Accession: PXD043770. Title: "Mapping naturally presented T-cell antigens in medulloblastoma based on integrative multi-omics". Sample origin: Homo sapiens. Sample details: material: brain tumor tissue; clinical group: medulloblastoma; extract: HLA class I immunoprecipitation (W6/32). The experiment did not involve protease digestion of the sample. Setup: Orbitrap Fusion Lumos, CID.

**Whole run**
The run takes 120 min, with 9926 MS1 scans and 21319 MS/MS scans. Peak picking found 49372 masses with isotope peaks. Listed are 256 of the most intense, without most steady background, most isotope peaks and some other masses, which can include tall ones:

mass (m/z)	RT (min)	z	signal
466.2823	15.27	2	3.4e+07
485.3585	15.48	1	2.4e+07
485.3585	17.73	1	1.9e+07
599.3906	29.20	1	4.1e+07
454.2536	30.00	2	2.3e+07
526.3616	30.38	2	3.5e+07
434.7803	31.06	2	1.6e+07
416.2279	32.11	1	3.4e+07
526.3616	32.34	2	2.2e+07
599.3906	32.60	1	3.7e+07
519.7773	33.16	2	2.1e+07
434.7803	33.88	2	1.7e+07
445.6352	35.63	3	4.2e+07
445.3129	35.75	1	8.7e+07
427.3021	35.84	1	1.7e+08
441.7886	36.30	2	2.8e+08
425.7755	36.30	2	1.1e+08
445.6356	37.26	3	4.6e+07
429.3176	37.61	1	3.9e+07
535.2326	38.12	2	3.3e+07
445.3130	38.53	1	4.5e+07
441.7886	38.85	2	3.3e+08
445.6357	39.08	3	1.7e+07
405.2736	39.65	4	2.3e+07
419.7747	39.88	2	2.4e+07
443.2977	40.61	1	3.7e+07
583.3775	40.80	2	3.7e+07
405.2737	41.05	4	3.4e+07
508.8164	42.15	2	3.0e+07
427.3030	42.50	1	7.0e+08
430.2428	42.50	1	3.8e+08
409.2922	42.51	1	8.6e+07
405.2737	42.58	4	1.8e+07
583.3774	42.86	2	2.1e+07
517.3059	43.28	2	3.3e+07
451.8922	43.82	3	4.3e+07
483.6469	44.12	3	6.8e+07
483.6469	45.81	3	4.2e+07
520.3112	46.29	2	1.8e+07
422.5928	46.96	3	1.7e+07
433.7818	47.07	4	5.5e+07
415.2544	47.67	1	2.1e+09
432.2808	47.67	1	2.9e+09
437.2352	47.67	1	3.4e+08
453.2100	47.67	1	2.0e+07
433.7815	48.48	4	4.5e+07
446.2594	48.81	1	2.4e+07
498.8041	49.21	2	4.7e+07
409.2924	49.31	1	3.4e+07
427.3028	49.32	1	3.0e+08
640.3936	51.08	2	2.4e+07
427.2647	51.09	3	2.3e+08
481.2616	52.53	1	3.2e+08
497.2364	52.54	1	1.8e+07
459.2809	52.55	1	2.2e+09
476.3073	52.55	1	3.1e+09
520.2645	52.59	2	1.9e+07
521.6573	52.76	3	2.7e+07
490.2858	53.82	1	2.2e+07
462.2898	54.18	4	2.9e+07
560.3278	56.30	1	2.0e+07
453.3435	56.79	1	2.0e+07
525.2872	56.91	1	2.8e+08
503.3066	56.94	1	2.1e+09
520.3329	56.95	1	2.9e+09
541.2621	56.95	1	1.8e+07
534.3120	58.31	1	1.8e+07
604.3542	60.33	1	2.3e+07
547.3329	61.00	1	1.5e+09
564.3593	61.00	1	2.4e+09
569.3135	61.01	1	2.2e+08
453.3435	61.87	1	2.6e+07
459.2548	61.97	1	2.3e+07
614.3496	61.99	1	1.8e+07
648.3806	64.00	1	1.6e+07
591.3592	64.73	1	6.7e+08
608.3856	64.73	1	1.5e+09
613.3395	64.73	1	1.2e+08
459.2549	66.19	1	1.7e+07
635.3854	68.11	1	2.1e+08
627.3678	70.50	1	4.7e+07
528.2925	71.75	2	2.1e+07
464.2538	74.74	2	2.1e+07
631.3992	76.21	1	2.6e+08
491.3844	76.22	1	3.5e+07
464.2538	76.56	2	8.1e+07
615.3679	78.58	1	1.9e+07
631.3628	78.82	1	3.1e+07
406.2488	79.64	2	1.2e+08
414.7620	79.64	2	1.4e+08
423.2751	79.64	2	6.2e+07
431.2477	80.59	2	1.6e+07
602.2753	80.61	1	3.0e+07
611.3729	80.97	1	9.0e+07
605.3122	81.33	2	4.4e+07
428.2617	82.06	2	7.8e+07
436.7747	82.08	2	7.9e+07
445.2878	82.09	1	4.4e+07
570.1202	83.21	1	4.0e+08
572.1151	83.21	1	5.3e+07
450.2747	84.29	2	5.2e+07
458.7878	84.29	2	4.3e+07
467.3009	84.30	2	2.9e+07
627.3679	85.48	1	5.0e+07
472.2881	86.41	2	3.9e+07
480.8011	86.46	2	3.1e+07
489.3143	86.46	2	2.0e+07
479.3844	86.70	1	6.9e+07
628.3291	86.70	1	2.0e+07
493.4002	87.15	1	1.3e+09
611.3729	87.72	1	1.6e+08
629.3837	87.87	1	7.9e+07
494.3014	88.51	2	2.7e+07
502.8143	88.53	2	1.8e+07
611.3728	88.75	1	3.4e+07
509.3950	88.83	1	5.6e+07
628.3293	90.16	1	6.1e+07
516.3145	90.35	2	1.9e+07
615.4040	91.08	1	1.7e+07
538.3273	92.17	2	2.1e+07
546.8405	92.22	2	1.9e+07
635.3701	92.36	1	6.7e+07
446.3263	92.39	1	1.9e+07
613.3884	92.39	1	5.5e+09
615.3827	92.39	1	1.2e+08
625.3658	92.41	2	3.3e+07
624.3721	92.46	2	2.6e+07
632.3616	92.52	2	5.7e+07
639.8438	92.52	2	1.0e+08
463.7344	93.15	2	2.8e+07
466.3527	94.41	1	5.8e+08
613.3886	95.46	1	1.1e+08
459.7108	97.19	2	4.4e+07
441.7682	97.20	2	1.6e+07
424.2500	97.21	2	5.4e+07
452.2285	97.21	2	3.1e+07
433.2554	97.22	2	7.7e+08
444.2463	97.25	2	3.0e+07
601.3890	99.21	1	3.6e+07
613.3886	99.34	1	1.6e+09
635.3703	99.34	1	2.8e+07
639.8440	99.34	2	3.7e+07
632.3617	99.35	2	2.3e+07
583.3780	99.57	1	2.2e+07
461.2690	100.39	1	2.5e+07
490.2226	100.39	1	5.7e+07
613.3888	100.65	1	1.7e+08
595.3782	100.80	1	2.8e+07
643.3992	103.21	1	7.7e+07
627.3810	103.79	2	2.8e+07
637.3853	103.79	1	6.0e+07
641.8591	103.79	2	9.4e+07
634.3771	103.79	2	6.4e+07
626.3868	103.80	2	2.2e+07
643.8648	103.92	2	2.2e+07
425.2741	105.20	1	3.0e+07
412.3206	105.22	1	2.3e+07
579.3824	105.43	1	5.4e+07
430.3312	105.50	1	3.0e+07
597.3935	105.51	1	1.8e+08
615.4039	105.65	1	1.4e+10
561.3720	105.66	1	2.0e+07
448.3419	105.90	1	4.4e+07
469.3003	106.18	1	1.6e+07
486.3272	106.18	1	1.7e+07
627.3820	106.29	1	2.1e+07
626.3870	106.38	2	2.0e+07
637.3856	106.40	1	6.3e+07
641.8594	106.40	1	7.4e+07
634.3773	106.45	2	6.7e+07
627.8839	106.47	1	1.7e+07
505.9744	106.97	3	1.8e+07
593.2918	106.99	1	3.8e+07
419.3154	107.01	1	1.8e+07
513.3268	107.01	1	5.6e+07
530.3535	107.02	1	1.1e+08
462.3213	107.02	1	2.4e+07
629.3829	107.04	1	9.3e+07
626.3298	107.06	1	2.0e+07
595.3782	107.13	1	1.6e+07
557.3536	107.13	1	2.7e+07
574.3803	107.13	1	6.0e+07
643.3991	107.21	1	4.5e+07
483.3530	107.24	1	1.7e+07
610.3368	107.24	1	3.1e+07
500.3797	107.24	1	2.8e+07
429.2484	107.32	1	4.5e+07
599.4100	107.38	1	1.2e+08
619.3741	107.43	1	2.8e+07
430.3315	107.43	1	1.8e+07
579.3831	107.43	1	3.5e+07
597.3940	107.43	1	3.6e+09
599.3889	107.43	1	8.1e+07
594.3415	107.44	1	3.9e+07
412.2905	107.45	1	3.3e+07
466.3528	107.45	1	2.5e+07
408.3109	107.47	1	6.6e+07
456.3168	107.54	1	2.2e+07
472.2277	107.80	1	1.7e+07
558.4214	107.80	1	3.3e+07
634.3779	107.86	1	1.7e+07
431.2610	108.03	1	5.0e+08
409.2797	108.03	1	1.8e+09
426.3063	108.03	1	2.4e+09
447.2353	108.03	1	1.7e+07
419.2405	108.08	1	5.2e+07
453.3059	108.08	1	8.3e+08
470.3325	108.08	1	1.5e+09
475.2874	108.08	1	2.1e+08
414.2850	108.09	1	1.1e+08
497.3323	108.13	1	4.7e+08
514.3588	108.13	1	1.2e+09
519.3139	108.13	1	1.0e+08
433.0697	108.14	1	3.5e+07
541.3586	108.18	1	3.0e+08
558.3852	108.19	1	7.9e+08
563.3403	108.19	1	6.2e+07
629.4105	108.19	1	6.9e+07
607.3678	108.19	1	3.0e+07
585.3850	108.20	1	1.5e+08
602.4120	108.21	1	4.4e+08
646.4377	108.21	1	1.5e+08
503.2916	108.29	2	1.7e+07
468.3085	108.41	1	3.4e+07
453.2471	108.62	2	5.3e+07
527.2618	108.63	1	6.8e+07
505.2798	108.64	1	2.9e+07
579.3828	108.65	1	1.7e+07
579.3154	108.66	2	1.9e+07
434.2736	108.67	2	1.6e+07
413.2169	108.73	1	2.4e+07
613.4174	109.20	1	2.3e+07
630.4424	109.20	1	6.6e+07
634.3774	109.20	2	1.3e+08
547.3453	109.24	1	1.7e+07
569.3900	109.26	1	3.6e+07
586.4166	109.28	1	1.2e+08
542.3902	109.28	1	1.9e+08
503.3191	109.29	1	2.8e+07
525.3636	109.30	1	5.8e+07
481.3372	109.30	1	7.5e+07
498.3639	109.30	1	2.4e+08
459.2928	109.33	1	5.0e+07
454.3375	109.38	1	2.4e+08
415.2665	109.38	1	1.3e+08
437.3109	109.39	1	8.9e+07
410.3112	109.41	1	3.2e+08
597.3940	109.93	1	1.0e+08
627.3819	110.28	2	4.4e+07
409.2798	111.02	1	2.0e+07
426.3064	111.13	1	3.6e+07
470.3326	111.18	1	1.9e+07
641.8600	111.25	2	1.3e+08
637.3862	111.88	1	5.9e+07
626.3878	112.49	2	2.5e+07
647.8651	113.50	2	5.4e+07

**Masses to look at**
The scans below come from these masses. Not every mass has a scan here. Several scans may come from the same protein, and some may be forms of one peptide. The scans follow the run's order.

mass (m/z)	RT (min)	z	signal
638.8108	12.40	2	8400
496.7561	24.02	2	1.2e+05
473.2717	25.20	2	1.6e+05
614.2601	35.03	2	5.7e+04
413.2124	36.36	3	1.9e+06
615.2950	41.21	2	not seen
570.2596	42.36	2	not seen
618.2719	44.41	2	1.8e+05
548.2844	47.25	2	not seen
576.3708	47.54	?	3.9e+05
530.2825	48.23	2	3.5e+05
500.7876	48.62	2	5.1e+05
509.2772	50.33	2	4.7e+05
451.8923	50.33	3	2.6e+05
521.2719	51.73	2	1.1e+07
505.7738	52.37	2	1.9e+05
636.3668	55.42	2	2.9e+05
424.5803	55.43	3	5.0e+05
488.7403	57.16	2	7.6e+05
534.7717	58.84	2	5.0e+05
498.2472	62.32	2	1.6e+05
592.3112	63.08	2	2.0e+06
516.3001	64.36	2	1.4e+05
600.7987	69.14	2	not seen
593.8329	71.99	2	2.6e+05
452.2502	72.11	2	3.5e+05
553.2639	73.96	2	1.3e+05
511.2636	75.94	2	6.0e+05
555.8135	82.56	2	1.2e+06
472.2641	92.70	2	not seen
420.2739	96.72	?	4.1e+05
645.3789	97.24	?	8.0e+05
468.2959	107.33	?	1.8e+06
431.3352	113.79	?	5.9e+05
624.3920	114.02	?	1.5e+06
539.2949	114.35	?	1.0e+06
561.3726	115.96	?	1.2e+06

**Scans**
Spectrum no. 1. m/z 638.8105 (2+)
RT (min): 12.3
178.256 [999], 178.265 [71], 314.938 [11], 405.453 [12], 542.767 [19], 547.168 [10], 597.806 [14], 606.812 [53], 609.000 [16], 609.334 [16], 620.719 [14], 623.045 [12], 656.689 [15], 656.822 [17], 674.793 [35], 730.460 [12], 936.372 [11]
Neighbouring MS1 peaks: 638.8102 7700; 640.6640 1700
Ranked matches: none found

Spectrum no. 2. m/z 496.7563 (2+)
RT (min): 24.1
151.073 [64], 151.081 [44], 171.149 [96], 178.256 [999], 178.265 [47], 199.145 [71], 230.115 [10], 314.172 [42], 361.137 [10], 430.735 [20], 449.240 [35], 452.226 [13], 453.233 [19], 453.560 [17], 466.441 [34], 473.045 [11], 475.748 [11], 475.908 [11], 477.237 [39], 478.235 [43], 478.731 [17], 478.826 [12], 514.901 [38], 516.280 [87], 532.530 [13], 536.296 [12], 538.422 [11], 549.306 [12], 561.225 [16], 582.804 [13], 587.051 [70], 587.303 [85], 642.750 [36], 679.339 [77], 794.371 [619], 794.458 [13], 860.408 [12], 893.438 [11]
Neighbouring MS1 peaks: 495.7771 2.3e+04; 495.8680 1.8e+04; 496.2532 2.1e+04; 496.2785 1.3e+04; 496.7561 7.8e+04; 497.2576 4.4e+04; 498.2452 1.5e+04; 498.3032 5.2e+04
Ranked matches:
1. VVDYPNSAK - secure
Labelled peaks: 516.280 [y5]; 679.339 [y6]; 794.371 [y7]; 893.438 [y8]; 199.145 [b2]; 314.172 [b3]; 477.237 [b4]; 171.149 [a2]; 449.240 [a4]

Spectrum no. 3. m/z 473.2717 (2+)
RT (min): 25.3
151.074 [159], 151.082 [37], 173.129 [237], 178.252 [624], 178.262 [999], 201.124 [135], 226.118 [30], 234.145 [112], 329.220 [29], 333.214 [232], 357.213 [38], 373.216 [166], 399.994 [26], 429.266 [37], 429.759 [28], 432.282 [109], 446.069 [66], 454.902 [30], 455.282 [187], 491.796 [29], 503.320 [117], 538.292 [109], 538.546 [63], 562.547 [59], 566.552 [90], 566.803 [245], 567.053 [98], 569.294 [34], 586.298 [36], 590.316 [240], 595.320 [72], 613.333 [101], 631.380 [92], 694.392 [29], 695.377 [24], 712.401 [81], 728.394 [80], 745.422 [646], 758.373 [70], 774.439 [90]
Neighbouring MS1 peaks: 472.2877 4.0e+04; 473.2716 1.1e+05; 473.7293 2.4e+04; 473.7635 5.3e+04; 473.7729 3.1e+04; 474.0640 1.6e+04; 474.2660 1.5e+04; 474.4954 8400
Ranked matches:
1. SLNQAVVSK - secure
Labelled peaks: 234.145 [y2]; 333.214 [y3]; 432.282 [y4]; 503.320 [y5]; 631.380 [y6]; 745.422 [y7]; 373.216 [y7++]; 429.759 [y8++]; 201.124 [b2]; 613.333 [b6]; 712.401 [b7]; 728.394 [y7-NH3]; 595.320 [b6-H2O]; 694.392 [b7-H2O]; 695.377 [b7-NH3]; 173.129 [a2]; 357.213 [internal-AVVS]

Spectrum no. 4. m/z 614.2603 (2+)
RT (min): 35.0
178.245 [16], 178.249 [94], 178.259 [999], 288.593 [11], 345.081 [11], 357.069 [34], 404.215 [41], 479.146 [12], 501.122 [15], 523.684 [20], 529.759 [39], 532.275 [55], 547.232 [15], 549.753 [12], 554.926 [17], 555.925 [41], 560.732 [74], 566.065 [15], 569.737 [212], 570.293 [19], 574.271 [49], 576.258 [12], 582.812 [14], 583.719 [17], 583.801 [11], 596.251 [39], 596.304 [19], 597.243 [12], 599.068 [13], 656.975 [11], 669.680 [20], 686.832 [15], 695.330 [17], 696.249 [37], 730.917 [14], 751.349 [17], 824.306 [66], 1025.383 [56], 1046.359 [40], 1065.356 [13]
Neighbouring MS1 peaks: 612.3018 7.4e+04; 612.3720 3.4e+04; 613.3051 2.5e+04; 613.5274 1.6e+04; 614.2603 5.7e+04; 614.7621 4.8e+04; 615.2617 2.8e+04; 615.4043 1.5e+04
Ranked matches:
1. ENSSDYQSNLA - probable
Labelled peaks: 404.215 [y4]; 532.275 [y5]; 696.249 [b6]; 824.306 [b7]; 1025.383 [b9]

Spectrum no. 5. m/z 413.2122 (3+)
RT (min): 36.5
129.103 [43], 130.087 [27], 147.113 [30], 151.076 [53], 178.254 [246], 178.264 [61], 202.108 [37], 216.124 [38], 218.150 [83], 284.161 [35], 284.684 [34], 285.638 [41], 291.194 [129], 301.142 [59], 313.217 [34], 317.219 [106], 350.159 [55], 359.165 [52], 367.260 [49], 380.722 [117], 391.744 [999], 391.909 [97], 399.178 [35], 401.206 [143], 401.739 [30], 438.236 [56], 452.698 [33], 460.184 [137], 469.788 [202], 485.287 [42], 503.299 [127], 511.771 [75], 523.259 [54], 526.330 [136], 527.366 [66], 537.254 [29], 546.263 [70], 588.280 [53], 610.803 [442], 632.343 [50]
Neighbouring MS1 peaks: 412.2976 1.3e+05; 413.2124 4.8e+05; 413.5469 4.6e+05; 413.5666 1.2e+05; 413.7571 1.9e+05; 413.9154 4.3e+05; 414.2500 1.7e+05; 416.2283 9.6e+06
Ranked matches:
1. QSFDKEWVAK - secure
Labelled peaks: 147.113 [y1]; 218.150 [y2]; 317.219 [y3]; 503.299 [y4]; 632.343 [y5]; 380.722 [y6++]; 438.236 [y7++]; 511.771 [y8++]; 546.263 [b9++]; 129.103 [y1-H2O]; 130.087 [y1-NH3]; 485.287 [y4-H2O]; 460.184 [b4-H2O]; 588.280 [b5-H2O]; 359.165 [b6-H2O++]; 452.698 [b7-NH3++]; 537.254 [b9-H2O++]

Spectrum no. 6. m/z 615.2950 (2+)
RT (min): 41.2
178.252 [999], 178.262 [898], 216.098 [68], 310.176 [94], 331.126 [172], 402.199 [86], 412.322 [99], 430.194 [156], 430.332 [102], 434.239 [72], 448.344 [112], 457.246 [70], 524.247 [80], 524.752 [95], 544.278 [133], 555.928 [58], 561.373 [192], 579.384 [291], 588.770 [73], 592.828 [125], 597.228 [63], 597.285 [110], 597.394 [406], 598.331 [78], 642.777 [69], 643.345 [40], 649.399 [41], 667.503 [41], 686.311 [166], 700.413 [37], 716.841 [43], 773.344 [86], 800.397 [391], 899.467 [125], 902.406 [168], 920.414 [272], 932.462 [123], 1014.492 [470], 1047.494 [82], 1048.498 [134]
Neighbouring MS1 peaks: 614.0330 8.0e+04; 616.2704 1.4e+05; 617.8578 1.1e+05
Ranked matches:
1. SQDVGQASFKY - secure
Labelled peaks: 310.176 [y2]; 457.246 [y3]; 544.278 [y4]; 800.397 [y7]; 899.467 [y8]; 1014.492 [y9]; 216.098 [b2]; 331.126 [b3]; 430.194 [b4]; 686.311 [b7]; 773.344 [b8]; 920.414 [b9]; 902.406 [b9-H2O]; 402.199 [a4]; 434.239 [internal-ASFK]

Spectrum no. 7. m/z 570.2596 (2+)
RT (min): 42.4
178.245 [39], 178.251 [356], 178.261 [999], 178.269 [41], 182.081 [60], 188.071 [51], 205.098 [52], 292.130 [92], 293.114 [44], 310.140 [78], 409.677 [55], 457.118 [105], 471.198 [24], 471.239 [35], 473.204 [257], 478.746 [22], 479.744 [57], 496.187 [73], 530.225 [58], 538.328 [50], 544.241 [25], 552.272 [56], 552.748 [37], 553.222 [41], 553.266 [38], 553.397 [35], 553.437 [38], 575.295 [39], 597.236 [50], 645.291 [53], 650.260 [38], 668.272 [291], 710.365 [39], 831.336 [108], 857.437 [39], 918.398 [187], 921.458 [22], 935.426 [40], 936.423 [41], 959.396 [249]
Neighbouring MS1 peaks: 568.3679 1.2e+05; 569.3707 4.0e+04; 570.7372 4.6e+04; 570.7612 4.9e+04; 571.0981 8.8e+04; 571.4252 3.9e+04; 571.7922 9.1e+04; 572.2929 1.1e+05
Ranked matches:
1. QSYADRDVW - probable
Labelled peaks: 205.098 [y1]; 575.295 [y4]; 935.426 [b8]; 409.677 [b7-H2O++]; 918.398 [b8-NH3]; 936.423 [b8 M+1]
Likely also present: YM[+15.9949]GQTAYQY/2 at m/z 570.74, with 182.081 [y1]; 310.140 [y2]; 473.204 [y3]; 496.187 [b4]; 544.241 [y4]; 597.236 [b5]; 645.291 [y5]; 668.272 [b6]; 831.336 [b7]; 959.396 [b8]

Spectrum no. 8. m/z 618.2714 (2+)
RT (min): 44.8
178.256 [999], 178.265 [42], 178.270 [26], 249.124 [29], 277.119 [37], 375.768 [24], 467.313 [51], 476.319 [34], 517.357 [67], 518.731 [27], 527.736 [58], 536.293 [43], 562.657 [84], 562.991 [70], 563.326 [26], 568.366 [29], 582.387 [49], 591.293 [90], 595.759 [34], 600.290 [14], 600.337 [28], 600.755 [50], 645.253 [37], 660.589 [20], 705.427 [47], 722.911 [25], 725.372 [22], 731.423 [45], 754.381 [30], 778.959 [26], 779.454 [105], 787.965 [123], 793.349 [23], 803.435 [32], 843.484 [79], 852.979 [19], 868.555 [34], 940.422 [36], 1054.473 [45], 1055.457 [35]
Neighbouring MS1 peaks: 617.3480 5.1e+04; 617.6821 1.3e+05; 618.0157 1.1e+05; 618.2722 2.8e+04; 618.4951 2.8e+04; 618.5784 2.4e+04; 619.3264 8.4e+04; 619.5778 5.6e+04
Ranked matches:
1. RTM[+15.9949]SVSDFNY - probable
Labelled peaks: 645.253 [y5]; 591.293 [b5]; 793.349 [b7]; 940.422 [b8]; 1054.473 [b9]; 527.736 [b9++]; 518.731 [b9-H2O++]

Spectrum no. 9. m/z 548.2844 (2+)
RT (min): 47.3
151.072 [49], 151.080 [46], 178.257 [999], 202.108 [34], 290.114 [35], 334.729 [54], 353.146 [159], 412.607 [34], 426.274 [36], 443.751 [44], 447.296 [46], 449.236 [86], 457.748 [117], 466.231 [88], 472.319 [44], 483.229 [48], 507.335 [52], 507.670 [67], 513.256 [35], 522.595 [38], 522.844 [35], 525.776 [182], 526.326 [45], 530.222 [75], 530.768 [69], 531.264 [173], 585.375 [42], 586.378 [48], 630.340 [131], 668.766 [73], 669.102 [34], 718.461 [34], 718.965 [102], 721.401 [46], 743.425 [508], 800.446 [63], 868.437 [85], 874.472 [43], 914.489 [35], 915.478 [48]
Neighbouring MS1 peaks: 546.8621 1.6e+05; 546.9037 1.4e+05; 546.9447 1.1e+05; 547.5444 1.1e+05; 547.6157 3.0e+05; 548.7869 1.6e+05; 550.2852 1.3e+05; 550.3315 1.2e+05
Ranked matches:
1. NLM[+15.9949]RVLGNY - secure
Labelled peaks: 353.146 [y3]; 466.231 [y4]; 721.401 [y6]; 868.437 [y7]; 630.340 [b5]; 743.425 [b6]; 800.446 [b7]; 914.489 [b8]; 457.748 [b8++]; 513.256 [b4-H2O]; 449.236 [b8-NH3++]

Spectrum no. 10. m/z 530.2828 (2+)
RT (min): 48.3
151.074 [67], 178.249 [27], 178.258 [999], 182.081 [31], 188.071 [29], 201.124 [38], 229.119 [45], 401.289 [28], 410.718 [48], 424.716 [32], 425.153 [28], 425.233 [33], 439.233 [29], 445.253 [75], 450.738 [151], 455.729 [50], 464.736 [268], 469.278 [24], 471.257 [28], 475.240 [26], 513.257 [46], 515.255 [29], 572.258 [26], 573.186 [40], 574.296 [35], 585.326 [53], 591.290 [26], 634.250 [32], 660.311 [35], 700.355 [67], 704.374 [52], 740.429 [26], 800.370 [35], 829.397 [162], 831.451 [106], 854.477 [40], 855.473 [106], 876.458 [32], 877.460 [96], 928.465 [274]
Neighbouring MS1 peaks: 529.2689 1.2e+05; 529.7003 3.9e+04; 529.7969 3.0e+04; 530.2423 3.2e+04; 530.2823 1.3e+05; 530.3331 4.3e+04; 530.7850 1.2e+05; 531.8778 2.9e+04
Ranked matches:
1. VEKDLDEVL - secure
Labelled peaks: 475.240 [y4]; 831.451 [y7]; 229.119 [b2]; 585.326 [b5]; 700.355 [b6]; 829.397 [b7]; 928.465 [b8]; 464.736 [b8++]; 455.729 [b8-H2O++]; 201.124 [a2]

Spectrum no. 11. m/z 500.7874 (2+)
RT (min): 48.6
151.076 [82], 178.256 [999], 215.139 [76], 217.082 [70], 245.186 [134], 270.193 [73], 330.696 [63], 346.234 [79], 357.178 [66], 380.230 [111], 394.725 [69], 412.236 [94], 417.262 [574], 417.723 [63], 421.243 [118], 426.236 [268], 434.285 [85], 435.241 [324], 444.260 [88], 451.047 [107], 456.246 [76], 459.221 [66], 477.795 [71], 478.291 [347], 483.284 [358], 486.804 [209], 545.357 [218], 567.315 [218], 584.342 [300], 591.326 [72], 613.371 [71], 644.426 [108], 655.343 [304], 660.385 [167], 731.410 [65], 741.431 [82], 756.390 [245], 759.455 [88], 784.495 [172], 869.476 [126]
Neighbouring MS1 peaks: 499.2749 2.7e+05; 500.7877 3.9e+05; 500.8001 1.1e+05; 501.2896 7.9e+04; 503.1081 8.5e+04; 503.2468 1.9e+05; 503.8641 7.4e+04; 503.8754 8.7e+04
Ranked matches:
1. SEKNPVTLL - secure
Labelled peaks: 245.186 [y2]; 346.234 [y3]; 784.495 [y7]; 217.082 [b2]; 459.221 [b4]; 655.343 [b6]; 756.390 [b7]; 869.476 [b8]; 435.241 [b8++]; 426.236 [b8-H2O++]

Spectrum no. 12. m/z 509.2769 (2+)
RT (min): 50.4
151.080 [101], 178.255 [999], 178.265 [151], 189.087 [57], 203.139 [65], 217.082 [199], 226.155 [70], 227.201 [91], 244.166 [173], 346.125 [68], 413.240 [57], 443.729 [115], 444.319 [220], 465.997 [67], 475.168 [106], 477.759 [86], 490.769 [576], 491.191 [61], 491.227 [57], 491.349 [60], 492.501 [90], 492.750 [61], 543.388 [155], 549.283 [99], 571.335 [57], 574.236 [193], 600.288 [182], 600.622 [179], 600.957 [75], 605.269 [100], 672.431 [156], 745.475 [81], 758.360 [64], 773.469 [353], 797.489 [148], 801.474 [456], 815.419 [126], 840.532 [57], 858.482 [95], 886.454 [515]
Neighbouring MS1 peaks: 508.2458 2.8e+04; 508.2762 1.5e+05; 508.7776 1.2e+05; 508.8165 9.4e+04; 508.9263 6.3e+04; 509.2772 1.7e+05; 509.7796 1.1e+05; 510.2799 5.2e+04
Ranked matches:
1. SEEEVKLAL - secure
Labelled peaks: 203.139 [y2]; 444.319 [y4]; 543.388 [y5]; 672.431 [y6]; 801.474 [y7]; 217.082 [b2]; 346.125 [b3]; 475.168 [b4]; 574.236 [b5]; 815.419 [b7]; 886.454 [b8]; 443.729 [b8++]; 189.087 [a2]

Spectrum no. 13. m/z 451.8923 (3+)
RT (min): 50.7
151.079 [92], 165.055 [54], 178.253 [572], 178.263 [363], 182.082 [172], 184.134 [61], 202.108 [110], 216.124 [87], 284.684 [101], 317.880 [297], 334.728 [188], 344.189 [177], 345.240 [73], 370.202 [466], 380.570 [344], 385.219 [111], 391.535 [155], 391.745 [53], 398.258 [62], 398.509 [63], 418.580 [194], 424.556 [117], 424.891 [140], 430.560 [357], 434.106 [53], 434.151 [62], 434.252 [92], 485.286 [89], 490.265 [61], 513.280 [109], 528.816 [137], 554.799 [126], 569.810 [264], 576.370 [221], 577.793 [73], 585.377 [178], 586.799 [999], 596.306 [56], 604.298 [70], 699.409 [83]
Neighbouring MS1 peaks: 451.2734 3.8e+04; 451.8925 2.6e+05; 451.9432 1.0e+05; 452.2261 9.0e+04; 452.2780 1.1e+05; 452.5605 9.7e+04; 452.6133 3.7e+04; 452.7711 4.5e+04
Ranked matches:
1. RLDHKFDLM[+15.9949]Y - probable
Labelled peaks: 182.082 [y1]; 385.219 [b3]; 513.280 [b8++]; 586.799 [b9++]; 577.793 [b9-H2O++]; 430.560 [p-CH4SO+++]

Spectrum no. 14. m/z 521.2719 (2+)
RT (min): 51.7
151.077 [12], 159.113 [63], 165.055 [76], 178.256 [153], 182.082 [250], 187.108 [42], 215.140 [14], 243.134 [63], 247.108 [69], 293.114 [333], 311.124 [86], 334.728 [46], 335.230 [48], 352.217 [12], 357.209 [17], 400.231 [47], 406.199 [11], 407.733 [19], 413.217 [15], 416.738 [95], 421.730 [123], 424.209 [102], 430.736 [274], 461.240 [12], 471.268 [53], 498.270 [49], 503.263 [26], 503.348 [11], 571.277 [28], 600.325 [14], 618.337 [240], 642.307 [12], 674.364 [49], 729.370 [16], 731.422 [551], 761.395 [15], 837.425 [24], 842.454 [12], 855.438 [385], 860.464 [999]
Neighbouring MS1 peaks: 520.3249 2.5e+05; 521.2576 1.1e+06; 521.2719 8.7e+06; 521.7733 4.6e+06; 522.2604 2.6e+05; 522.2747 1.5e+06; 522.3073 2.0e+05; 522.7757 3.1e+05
Ranked matches:
1. SVGRAFLEY - secure
Labelled peaks: 182.082 [y1]; 311.124 [y2]; 424.209 [y3]; 571.277 [y4]; 855.438 [y7]; 187.108 [b2]; 400.231 [b4]; 471.268 [b5]; 618.337 [b6]; 731.422 [b7]; 860.464 [b8]; 430.736 [b8++]; 293.114 [y2-H2O]; 406.199 [y3-H2O]; 837.425 [y7-H2O]; 600.325 [b6-H2O]; 357.209 [b7-H2O++]; 842.454 [b8-H2O]; 421.730 [b8-H2O++]; 159.113 [a2]; 215.140 [internal-LE-CO]; 243.134 [internal-LE]; 461.240 [internal-AFLE]

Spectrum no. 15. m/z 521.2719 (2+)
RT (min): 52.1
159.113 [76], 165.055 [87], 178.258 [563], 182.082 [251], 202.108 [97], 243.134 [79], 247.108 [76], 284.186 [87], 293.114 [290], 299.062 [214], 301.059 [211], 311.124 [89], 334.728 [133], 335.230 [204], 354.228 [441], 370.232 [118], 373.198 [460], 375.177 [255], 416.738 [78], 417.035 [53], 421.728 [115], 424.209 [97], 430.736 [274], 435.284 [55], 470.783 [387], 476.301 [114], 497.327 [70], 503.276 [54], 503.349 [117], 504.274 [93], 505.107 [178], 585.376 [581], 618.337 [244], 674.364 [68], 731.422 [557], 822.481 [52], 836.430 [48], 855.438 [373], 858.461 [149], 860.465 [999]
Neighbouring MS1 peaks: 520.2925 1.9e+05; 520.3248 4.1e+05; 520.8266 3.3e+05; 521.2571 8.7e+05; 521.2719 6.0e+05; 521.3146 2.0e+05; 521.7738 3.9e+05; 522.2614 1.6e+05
Same precursor as scan 14 and at about the same time. Recurring here: scan 14's b6, b7, b8, b8++, y1, y2, y3 and y7.
Ranked matches:
1. SVGRAFLEY - secure
Labelled peaks: 182.082 [y1]; 311.124 [y2]; 424.209 [y3]; 855.438 [y7]; 618.337 [b6]; 731.422 [b7]; 860.465 [b8]; 430.736 [b8++]; 293.114 [y2-H2O]; 421.728 [b8-H2O++]; 159.113 [a2]

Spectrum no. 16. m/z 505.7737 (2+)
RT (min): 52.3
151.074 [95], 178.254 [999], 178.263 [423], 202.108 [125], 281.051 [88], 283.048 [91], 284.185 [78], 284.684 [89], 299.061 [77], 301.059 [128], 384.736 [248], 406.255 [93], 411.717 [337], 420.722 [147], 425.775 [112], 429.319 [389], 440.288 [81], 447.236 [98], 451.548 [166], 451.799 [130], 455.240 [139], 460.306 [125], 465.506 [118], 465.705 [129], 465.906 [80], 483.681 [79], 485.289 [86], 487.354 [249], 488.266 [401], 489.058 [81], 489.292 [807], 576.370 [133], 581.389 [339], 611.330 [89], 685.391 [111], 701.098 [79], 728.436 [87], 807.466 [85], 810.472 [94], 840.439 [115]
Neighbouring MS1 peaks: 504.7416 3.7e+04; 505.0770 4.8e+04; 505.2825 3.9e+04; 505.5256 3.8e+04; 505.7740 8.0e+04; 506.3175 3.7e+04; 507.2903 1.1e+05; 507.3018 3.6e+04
Ranked matches:
1. VATQGVHLW - probable
Labelled peaks: 455.240 [y3]; 611.330 [y5]; 840.439 [y7]; 420.722 [y7++]; 411.717 [y7-H2O++]; 447.236 [y8-H2O++]

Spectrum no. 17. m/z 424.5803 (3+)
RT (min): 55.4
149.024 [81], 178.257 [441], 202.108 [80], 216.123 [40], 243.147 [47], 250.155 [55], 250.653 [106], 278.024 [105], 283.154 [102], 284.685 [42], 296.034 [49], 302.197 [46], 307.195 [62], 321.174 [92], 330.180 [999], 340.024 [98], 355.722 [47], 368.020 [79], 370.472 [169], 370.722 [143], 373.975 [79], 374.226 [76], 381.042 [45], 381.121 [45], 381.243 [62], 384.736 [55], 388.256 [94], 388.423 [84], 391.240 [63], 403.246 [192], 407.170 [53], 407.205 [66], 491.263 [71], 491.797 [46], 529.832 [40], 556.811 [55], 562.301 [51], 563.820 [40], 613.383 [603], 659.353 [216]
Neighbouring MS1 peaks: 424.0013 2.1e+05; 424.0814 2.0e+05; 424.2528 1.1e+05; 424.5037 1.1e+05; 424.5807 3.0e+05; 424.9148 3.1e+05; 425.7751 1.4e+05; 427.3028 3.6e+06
Ranked matches:
1. RFVPLPASAKW - secure
Labelled peaks: 491.263 [y4]; 562.301 [y5]; 659.353 [y6]; 330.180 [y6++]; 403.246 [b3]; 250.653 [b4++]; 613.383 [b5]; 307.195 [b5++]; 355.722 [b6++]; 391.240 [b7++]; 321.174 [y6-H2O++]

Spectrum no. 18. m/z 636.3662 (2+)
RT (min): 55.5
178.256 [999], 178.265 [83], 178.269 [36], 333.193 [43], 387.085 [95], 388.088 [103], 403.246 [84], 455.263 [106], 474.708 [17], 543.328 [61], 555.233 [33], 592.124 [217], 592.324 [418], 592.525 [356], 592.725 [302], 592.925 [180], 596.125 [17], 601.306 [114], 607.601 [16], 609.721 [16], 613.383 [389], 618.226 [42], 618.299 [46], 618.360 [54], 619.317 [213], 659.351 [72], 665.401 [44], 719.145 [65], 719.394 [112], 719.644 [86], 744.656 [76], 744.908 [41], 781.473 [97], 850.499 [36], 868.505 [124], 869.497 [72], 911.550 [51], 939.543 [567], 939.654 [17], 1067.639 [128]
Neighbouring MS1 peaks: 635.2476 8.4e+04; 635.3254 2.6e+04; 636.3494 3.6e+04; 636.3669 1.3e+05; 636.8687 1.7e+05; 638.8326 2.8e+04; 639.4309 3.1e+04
Same neutral mass as scan 17, at another charge and at about the same time. Recurring here: that scan's b3, b5 and y6.
Ranked matches:
1. RFVPLPASAKW - secure
Labelled peaks: 333.193 [y2]; 659.351 [y6]; 869.497 [y8]; 403.246 [b3]; 613.383 [b5]; 781.473 [b7]; 868.505 [b8]; 939.543 [b9]; 1067.639 [b10]; 850.499 [b8-H2O]; 911.550 [a9]; 455.263 [internal-PASAK]

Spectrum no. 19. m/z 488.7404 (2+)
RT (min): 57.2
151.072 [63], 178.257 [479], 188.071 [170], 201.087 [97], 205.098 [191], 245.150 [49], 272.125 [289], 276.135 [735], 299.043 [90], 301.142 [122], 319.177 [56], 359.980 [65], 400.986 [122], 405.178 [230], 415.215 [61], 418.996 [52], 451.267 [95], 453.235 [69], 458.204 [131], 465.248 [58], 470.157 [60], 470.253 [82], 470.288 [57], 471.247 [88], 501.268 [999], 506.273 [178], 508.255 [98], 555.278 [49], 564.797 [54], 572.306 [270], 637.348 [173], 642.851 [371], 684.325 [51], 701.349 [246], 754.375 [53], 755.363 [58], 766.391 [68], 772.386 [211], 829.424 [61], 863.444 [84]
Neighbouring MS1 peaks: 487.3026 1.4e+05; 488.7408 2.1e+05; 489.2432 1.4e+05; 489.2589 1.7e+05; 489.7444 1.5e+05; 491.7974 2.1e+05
Ranked matches:
1. NTTAIAEAW - secure
Labelled peaks: 205.098 [y1]; 276.135 [y2]; 405.178 [y3]; 501.268 [b5]; 572.306 [b6]; 701.349 [b7]; 772.386 [b8]; 458.204 [y4-H2O]; 555.278 [b6-NH3]; 684.325 [b7-NH3]; 754.375 [b8-H2O]; 755.363 [b8-NH3]; 201.087 [internal-AE]; 272.125 [internal-AEA]

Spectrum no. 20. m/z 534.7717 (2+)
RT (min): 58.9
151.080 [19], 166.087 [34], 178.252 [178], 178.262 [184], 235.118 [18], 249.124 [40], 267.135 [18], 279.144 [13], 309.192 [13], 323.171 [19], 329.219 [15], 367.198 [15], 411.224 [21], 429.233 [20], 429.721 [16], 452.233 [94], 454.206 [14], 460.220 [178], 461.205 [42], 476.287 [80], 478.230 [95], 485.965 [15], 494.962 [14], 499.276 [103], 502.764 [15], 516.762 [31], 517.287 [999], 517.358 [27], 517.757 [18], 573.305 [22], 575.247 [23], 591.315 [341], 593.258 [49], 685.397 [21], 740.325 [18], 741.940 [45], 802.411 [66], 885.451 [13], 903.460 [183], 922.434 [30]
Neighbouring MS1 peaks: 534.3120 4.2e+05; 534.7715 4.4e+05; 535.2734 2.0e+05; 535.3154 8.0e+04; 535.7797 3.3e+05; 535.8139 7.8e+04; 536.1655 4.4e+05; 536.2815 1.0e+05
Ranked matches:
1. KSIFDPNTF - secure
Labelled peaks: 166.087 [y1]; 267.135 [y2]; 478.230 [y4]; 593.258 [y5]; 740.325 [y6]; 329.219 [b3]; 476.287 [b4]; 591.315 [b5]; 802.411 [b7]; 903.460 [b8]; 452.233 [b8++]; 249.124 [y2-H2O]; 460.220 [y4-H2O]; 461.205 [y4-NH3]; 575.247 [y5-H2O]; 922.434 [y8-H2O]; 573.305 [b5-H2O]; 885.451 [b8-H2O]

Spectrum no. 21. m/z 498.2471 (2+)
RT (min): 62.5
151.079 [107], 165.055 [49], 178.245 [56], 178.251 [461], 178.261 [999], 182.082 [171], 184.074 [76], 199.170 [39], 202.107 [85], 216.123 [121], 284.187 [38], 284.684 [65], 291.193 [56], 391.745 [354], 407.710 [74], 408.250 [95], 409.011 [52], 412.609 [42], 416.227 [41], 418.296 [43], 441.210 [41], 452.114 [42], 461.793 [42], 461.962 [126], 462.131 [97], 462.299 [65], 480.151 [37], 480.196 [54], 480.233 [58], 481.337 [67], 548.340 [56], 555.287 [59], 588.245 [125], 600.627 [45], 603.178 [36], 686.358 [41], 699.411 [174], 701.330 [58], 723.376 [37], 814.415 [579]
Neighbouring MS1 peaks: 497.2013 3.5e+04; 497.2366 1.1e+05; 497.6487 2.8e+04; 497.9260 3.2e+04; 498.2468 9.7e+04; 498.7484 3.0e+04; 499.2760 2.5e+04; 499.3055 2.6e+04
Ranked matches:
1. ASNPAM[+15.9949]LLY - secure
Labelled peaks: 182.082 [y1]; 408.250 [y3]; 555.287 [y4]; 723.376 [y6]; 441.210 [b5]; 588.245 [b6]; 701.330 [b7]; 814.415 [b8]

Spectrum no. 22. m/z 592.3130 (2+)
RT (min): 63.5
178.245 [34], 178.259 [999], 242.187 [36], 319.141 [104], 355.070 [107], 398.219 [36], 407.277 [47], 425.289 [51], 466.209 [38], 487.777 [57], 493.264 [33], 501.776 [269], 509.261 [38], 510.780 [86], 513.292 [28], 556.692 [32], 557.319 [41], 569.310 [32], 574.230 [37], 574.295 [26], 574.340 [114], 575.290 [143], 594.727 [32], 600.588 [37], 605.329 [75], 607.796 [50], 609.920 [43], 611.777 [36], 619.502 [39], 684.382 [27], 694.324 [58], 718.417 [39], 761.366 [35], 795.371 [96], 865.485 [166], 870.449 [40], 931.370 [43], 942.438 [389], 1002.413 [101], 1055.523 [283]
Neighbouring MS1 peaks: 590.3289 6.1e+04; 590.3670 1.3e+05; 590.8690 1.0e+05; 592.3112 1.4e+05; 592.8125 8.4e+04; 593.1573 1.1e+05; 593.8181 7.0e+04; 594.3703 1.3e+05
Ranked matches:
1. KIFTDIFHY - secure
Labelled peaks: 319.141 [y2]; 466.209 [y3]; 694.324 [y5]; 795.371 [y6]; 942.438 [y7]; 1055.523 [y8]; 242.187 [b2]; 605.329 [b5]; 718.417 [b6]; 865.485 [b7]; 501.776 [b8++]; 493.264 [b8-NH3++]; 398.219 [internal-IFH]

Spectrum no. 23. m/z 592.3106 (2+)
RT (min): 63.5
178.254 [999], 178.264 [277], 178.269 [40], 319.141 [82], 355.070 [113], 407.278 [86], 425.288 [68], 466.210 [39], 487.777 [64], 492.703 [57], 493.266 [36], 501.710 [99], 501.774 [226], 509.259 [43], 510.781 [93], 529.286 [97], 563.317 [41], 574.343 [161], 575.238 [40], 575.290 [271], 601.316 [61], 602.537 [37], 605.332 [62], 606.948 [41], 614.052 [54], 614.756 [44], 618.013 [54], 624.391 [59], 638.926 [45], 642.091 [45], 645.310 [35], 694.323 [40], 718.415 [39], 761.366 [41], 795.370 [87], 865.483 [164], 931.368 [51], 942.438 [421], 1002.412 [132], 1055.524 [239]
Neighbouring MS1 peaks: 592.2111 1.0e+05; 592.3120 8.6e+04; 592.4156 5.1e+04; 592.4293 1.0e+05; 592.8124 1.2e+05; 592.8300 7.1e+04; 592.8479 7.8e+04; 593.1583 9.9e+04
Same precursor as scan 22 and at about the same time. Recurring here: scan 22's b7, b8++, y2, y3, y5, y6, y7 and y8.
Ranked matches:
1. KIFTDIFHY - secure
Labelled peaks: 319.141 [y2]; 466.210 [y3]; 694.323 [y5]; 795.370 [y6]; 942.438 [y7]; 1055.524 [y8]; 605.332 [b5]; 718.415 [b6]; 865.483 [b7]; 501.774 [b8++]; 493.266 [b8-NH3++]

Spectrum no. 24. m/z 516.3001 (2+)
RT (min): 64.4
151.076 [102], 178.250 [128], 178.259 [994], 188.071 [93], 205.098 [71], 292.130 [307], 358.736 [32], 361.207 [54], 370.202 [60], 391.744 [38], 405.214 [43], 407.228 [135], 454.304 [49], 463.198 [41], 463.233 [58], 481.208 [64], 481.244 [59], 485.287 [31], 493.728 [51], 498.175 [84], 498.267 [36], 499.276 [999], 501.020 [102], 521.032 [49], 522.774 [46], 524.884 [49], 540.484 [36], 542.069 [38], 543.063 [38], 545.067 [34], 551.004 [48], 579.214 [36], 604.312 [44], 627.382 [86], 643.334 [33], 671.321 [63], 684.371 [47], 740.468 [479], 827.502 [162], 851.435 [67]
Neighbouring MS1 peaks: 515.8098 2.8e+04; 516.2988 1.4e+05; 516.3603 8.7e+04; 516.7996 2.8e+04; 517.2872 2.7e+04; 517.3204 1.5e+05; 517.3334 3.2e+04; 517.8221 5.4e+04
Ranked matches:
1. FGLLPVLSW - favoured
Labelled peaks: 292.130 [y2]; 405.214 [y3]; 205.098 [b2]; 627.382 [b6]; 740.468 [b7]; 827.502 [b8]

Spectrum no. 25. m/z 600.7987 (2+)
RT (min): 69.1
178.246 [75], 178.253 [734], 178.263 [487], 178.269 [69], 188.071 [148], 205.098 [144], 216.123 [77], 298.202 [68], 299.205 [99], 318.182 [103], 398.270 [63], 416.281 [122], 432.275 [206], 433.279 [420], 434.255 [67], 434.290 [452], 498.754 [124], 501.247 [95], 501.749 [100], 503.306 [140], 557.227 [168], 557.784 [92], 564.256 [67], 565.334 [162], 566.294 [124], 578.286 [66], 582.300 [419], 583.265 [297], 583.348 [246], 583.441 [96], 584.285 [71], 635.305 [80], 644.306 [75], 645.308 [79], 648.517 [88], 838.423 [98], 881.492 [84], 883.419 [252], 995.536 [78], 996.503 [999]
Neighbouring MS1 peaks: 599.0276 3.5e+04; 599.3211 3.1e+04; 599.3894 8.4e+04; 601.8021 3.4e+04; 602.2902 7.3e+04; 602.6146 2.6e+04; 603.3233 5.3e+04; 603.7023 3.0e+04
Ranked matches:
1. HSIDITSELW - probable
Labelled peaks: 205.098 [y1]; 318.182 [y2]; 635.305 [y5]; 566.294 [b5]; 883.419 [b8]; 996.503 [b9]; 498.754 [b9++]

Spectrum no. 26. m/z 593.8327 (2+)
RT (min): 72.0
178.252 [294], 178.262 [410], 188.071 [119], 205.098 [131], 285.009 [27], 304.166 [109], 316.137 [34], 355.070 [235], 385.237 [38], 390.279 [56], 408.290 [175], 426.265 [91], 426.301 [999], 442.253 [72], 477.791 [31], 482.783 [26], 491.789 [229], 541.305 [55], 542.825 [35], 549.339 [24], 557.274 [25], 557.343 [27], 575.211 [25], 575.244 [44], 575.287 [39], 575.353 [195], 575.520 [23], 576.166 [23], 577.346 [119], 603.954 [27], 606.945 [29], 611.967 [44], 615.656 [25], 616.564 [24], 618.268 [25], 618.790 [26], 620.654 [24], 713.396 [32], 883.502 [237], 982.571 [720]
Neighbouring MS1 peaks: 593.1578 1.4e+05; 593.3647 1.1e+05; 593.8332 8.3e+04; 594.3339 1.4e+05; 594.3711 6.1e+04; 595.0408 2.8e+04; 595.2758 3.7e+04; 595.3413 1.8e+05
Ranked matches:
1. RSIQLDGLVW - probable
Labelled peaks: 205.098 [y1]; 304.166 [y2]; 713.396 [b6]; 883.502 [b8]; 442.253 [b8++]; 982.571 [b9]; 491.789 [b9++]; 482.783 [b9-H2O++]

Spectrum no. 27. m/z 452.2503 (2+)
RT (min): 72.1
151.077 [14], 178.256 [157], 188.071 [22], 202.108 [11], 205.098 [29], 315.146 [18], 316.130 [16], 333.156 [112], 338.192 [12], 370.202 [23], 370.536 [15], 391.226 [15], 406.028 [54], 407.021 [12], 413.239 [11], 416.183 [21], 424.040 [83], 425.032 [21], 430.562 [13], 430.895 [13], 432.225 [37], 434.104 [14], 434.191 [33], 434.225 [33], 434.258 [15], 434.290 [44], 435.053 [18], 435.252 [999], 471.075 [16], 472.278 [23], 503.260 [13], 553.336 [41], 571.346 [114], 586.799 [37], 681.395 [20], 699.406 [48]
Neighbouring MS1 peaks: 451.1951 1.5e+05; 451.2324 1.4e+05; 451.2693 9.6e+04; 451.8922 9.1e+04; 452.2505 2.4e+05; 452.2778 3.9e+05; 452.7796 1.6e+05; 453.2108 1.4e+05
Ranked matches:
1. ISISAVQW - secure
Labelled peaks: 205.098 [y1]; 333.156 [y2]; 432.225 [y3]; 503.260 [y4]; 472.278 [b5]; 571.346 [b6]; 699.406 [b7]; 315.146 [y2-H2O]; 316.130 [y2-NH3]; 553.336 [b6-H2O]; 681.395 [b7-H2O]

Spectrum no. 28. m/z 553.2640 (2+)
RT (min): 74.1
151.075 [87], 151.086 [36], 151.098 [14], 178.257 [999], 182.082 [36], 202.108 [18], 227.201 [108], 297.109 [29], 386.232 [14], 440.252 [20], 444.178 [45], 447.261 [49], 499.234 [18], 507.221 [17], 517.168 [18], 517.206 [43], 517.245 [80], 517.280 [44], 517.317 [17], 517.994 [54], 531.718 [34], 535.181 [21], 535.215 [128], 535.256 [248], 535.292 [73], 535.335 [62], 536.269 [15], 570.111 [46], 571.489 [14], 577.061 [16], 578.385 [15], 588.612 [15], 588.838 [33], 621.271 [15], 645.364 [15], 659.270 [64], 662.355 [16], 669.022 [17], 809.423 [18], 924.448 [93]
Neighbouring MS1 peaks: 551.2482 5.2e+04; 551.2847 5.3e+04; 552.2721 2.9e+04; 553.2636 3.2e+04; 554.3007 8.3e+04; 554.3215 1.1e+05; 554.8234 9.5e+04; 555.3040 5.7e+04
Ranked matches:
1. YIGINTFDY - probable
Labelled peaks: 182.082 [y1]; 297.109 [y2]; 444.178 [y3]; 659.270 [y5]; 447.261 [b4]; 662.355 [b6]; 809.423 [b7]; 924.448 [b8]

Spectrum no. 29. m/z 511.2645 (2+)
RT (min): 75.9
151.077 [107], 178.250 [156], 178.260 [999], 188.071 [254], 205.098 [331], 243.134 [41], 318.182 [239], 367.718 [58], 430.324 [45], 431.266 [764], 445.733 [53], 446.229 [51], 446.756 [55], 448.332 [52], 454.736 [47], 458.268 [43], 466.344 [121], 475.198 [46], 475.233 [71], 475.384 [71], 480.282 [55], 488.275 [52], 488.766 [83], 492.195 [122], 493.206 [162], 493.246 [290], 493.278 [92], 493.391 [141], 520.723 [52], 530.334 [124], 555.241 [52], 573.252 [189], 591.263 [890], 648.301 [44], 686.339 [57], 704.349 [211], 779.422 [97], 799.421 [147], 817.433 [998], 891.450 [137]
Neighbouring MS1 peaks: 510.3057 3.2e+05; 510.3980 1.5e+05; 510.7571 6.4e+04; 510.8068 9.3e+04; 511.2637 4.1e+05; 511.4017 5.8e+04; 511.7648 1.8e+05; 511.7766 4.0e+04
Ranked matches:
1. SSDTTVLIW - secure
Labelled peaks: 205.098 [y1]; 318.182 [y2]; 431.266 [y3]; 530.334 [y4]; 492.195 [b5]; 591.263 [b6]; 704.349 [b7]; 817.433 [b8]; 573.252 [b6-H2O]; 686.339 [b7-H2O]; 799.421 [b8-H2O]

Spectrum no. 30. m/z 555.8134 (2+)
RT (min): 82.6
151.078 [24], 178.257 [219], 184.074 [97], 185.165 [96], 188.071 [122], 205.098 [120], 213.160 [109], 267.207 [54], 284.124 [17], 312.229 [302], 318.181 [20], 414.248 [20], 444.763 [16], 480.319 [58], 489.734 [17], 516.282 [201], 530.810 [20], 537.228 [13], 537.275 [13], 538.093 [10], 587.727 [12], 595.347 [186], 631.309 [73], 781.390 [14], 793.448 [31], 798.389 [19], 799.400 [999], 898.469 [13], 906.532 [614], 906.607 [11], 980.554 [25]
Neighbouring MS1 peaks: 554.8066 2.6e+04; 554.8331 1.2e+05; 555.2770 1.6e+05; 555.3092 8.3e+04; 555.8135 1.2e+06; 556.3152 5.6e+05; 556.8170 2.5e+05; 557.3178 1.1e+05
Ranked matches:
1. VIVPADPTLW - secure
Labelled peaks: 205.098 [y1]; 318.181 [y2]; 516.282 [y4]; 631.309 [y5]; 799.400 [y7]; 898.469 [y8]; 213.160 [b2]; 312.229 [b3]; 480.319 [b5]; 595.347 [b6]; 793.448 [b8]; 906.532 [b9]; 781.390 [y7-H2O]; 185.165 [a2]; 284.124 [internal-PAD]

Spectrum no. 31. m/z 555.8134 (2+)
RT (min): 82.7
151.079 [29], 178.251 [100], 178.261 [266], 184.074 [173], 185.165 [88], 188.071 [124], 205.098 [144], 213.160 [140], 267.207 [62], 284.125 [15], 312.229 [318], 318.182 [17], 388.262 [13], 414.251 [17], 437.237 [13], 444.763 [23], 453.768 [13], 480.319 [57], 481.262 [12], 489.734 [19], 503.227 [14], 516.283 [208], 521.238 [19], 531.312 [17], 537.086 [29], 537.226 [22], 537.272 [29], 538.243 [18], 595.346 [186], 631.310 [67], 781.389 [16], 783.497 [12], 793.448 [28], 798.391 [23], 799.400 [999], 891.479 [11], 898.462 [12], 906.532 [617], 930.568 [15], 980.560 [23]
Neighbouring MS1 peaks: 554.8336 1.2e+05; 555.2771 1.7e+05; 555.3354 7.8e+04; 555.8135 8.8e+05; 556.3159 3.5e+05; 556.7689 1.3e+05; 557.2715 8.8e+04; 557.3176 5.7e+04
The same precursor as scan 30 and at about the same time. Shared peaks include scan 30's b8, b9, y1, y2, y4, y5, y7 and y8.
Ranked matches:
1. VIVPADPTLW - secure
Labelled peaks: 205.098 [y1]; 318.182 [y2]; 516.283 [y4]; 631.310 [y5]; 799.400 [y7]; 898.462 [y8]; 213.160 [b2]; 312.229 [b3]; 480.319 [b5]; 595.346 [b6]; 793.448 [b8]; 906.532 [b9]; 781.389 [y7-H2O]; 185.165 [a2]; 284.125 [internal-PAD]

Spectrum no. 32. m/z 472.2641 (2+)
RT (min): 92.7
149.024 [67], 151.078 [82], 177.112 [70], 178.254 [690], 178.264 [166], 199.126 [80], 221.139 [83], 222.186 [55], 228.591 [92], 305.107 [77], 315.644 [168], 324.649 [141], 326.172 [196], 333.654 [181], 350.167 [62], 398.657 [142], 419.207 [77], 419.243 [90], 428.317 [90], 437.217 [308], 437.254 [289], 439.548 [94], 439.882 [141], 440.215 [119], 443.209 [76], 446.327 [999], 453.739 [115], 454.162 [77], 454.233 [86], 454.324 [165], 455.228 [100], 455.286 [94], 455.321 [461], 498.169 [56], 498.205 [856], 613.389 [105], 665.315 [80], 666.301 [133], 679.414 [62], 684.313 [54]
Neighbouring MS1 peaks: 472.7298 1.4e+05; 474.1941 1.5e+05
Ranked matches: no peptide assigned

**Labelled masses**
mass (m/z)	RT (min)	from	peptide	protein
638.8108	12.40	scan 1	unknown	-
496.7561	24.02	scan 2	VVDYPNSAK	BUD23
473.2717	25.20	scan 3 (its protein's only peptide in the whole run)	SLNQAVVSK	COPS2 (rests on one peptide)
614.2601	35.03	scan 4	ENSSDYQSNLA	HNRNPH2
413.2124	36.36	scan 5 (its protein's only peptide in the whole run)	QSFDKEWVAK	COX4I1 (rests on one peptide)
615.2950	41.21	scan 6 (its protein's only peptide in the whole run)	SQDVGQASFKY	TRMO (rests on one peptide)
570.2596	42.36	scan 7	QSYADRDVW	COL3A1
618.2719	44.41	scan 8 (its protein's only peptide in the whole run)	RTM[+15.9949]SVSDFNY	ERBIN (rests on one peptide)
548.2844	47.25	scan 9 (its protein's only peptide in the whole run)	NLM[+15.9949]RVLGNY	GNL3L (rests on one peptide)
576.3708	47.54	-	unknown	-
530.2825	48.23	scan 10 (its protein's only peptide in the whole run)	VEKDLDEVL	SBDS (rests on one peptide)
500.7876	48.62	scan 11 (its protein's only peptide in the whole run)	SEKNPVTLL	SKA2 (rests on one peptide)
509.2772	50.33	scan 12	SEEEVKLAL	HNRNPH2
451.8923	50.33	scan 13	RLDHKFDLM[+15.9949]Y	TUBA1A (or a close relative)
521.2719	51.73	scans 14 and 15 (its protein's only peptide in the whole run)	SVGRAFLEY	MAPK8IP2 (rests on one peptide)
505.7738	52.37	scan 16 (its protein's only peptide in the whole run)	VATQGVHLW	WDR26 (rests on one peptide)
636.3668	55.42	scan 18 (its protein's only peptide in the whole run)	RFVPLPASAKW	TAPBP (rests on one peptide)
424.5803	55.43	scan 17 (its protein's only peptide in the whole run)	RFVPLPASAKW	TAPBP (rests on one peptide)
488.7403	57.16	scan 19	NTTAIAEAW	TUBA1A (or a close relative)
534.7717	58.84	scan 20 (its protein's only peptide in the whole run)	KSIFDPNTF	DLG5 (rests on one peptide)
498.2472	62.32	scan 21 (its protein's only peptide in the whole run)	ASNPAM[+15.9949]LLY	KAT14 (rests on one peptide)
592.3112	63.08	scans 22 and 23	KIFTDIFHY	XRN1
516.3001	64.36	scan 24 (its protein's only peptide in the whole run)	FGLLPVLSW (uncertain)	SLC26A9, if the peptide is right (rests on one peptide)
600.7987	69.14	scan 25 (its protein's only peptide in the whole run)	HSIDITSELW	BRMS1L (rests on one peptide)
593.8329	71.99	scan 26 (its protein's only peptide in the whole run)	RSIQLDGLVW	EEF1D (rests on one peptide)
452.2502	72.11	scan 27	ISISAVQW	BUD23
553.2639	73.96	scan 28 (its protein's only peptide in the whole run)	YIGINTFDY	ABCD4 (rests on one peptide)
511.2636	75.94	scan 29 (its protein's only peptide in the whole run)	SSDTTVLIW	TBL2 (rests on one peptide)
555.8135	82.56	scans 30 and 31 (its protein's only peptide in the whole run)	VIVPADPTLW	FLI1 (or a close relative) (rests on one peptide)
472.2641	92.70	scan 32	unknown	-
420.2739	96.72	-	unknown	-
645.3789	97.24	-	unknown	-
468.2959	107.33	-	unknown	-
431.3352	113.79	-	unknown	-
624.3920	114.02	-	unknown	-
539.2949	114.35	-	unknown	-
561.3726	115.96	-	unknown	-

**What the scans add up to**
- Scans 2 and 27: 2 peptides of 18S rRNA (guanine-N(7))-methyltransferase (BUD23, O43709). These scans cover residues 120-127 and 188-196 of its 281 residues.
- Scans 4 and 12: 2 peptides of Heterogeneous nuclear ribonucleoprotein H2 (HNRNPH2, P55795). These scans cover residues 63-71 and 439-449 of its 449 residues.
- Scans 13 and 19: 2 peptides of Tubulin alpha-1A chain (TUBA1A, Q71U36). These scans cover residues 380-388 and 390-399 of its 451 residues. Each could also come from a close relative.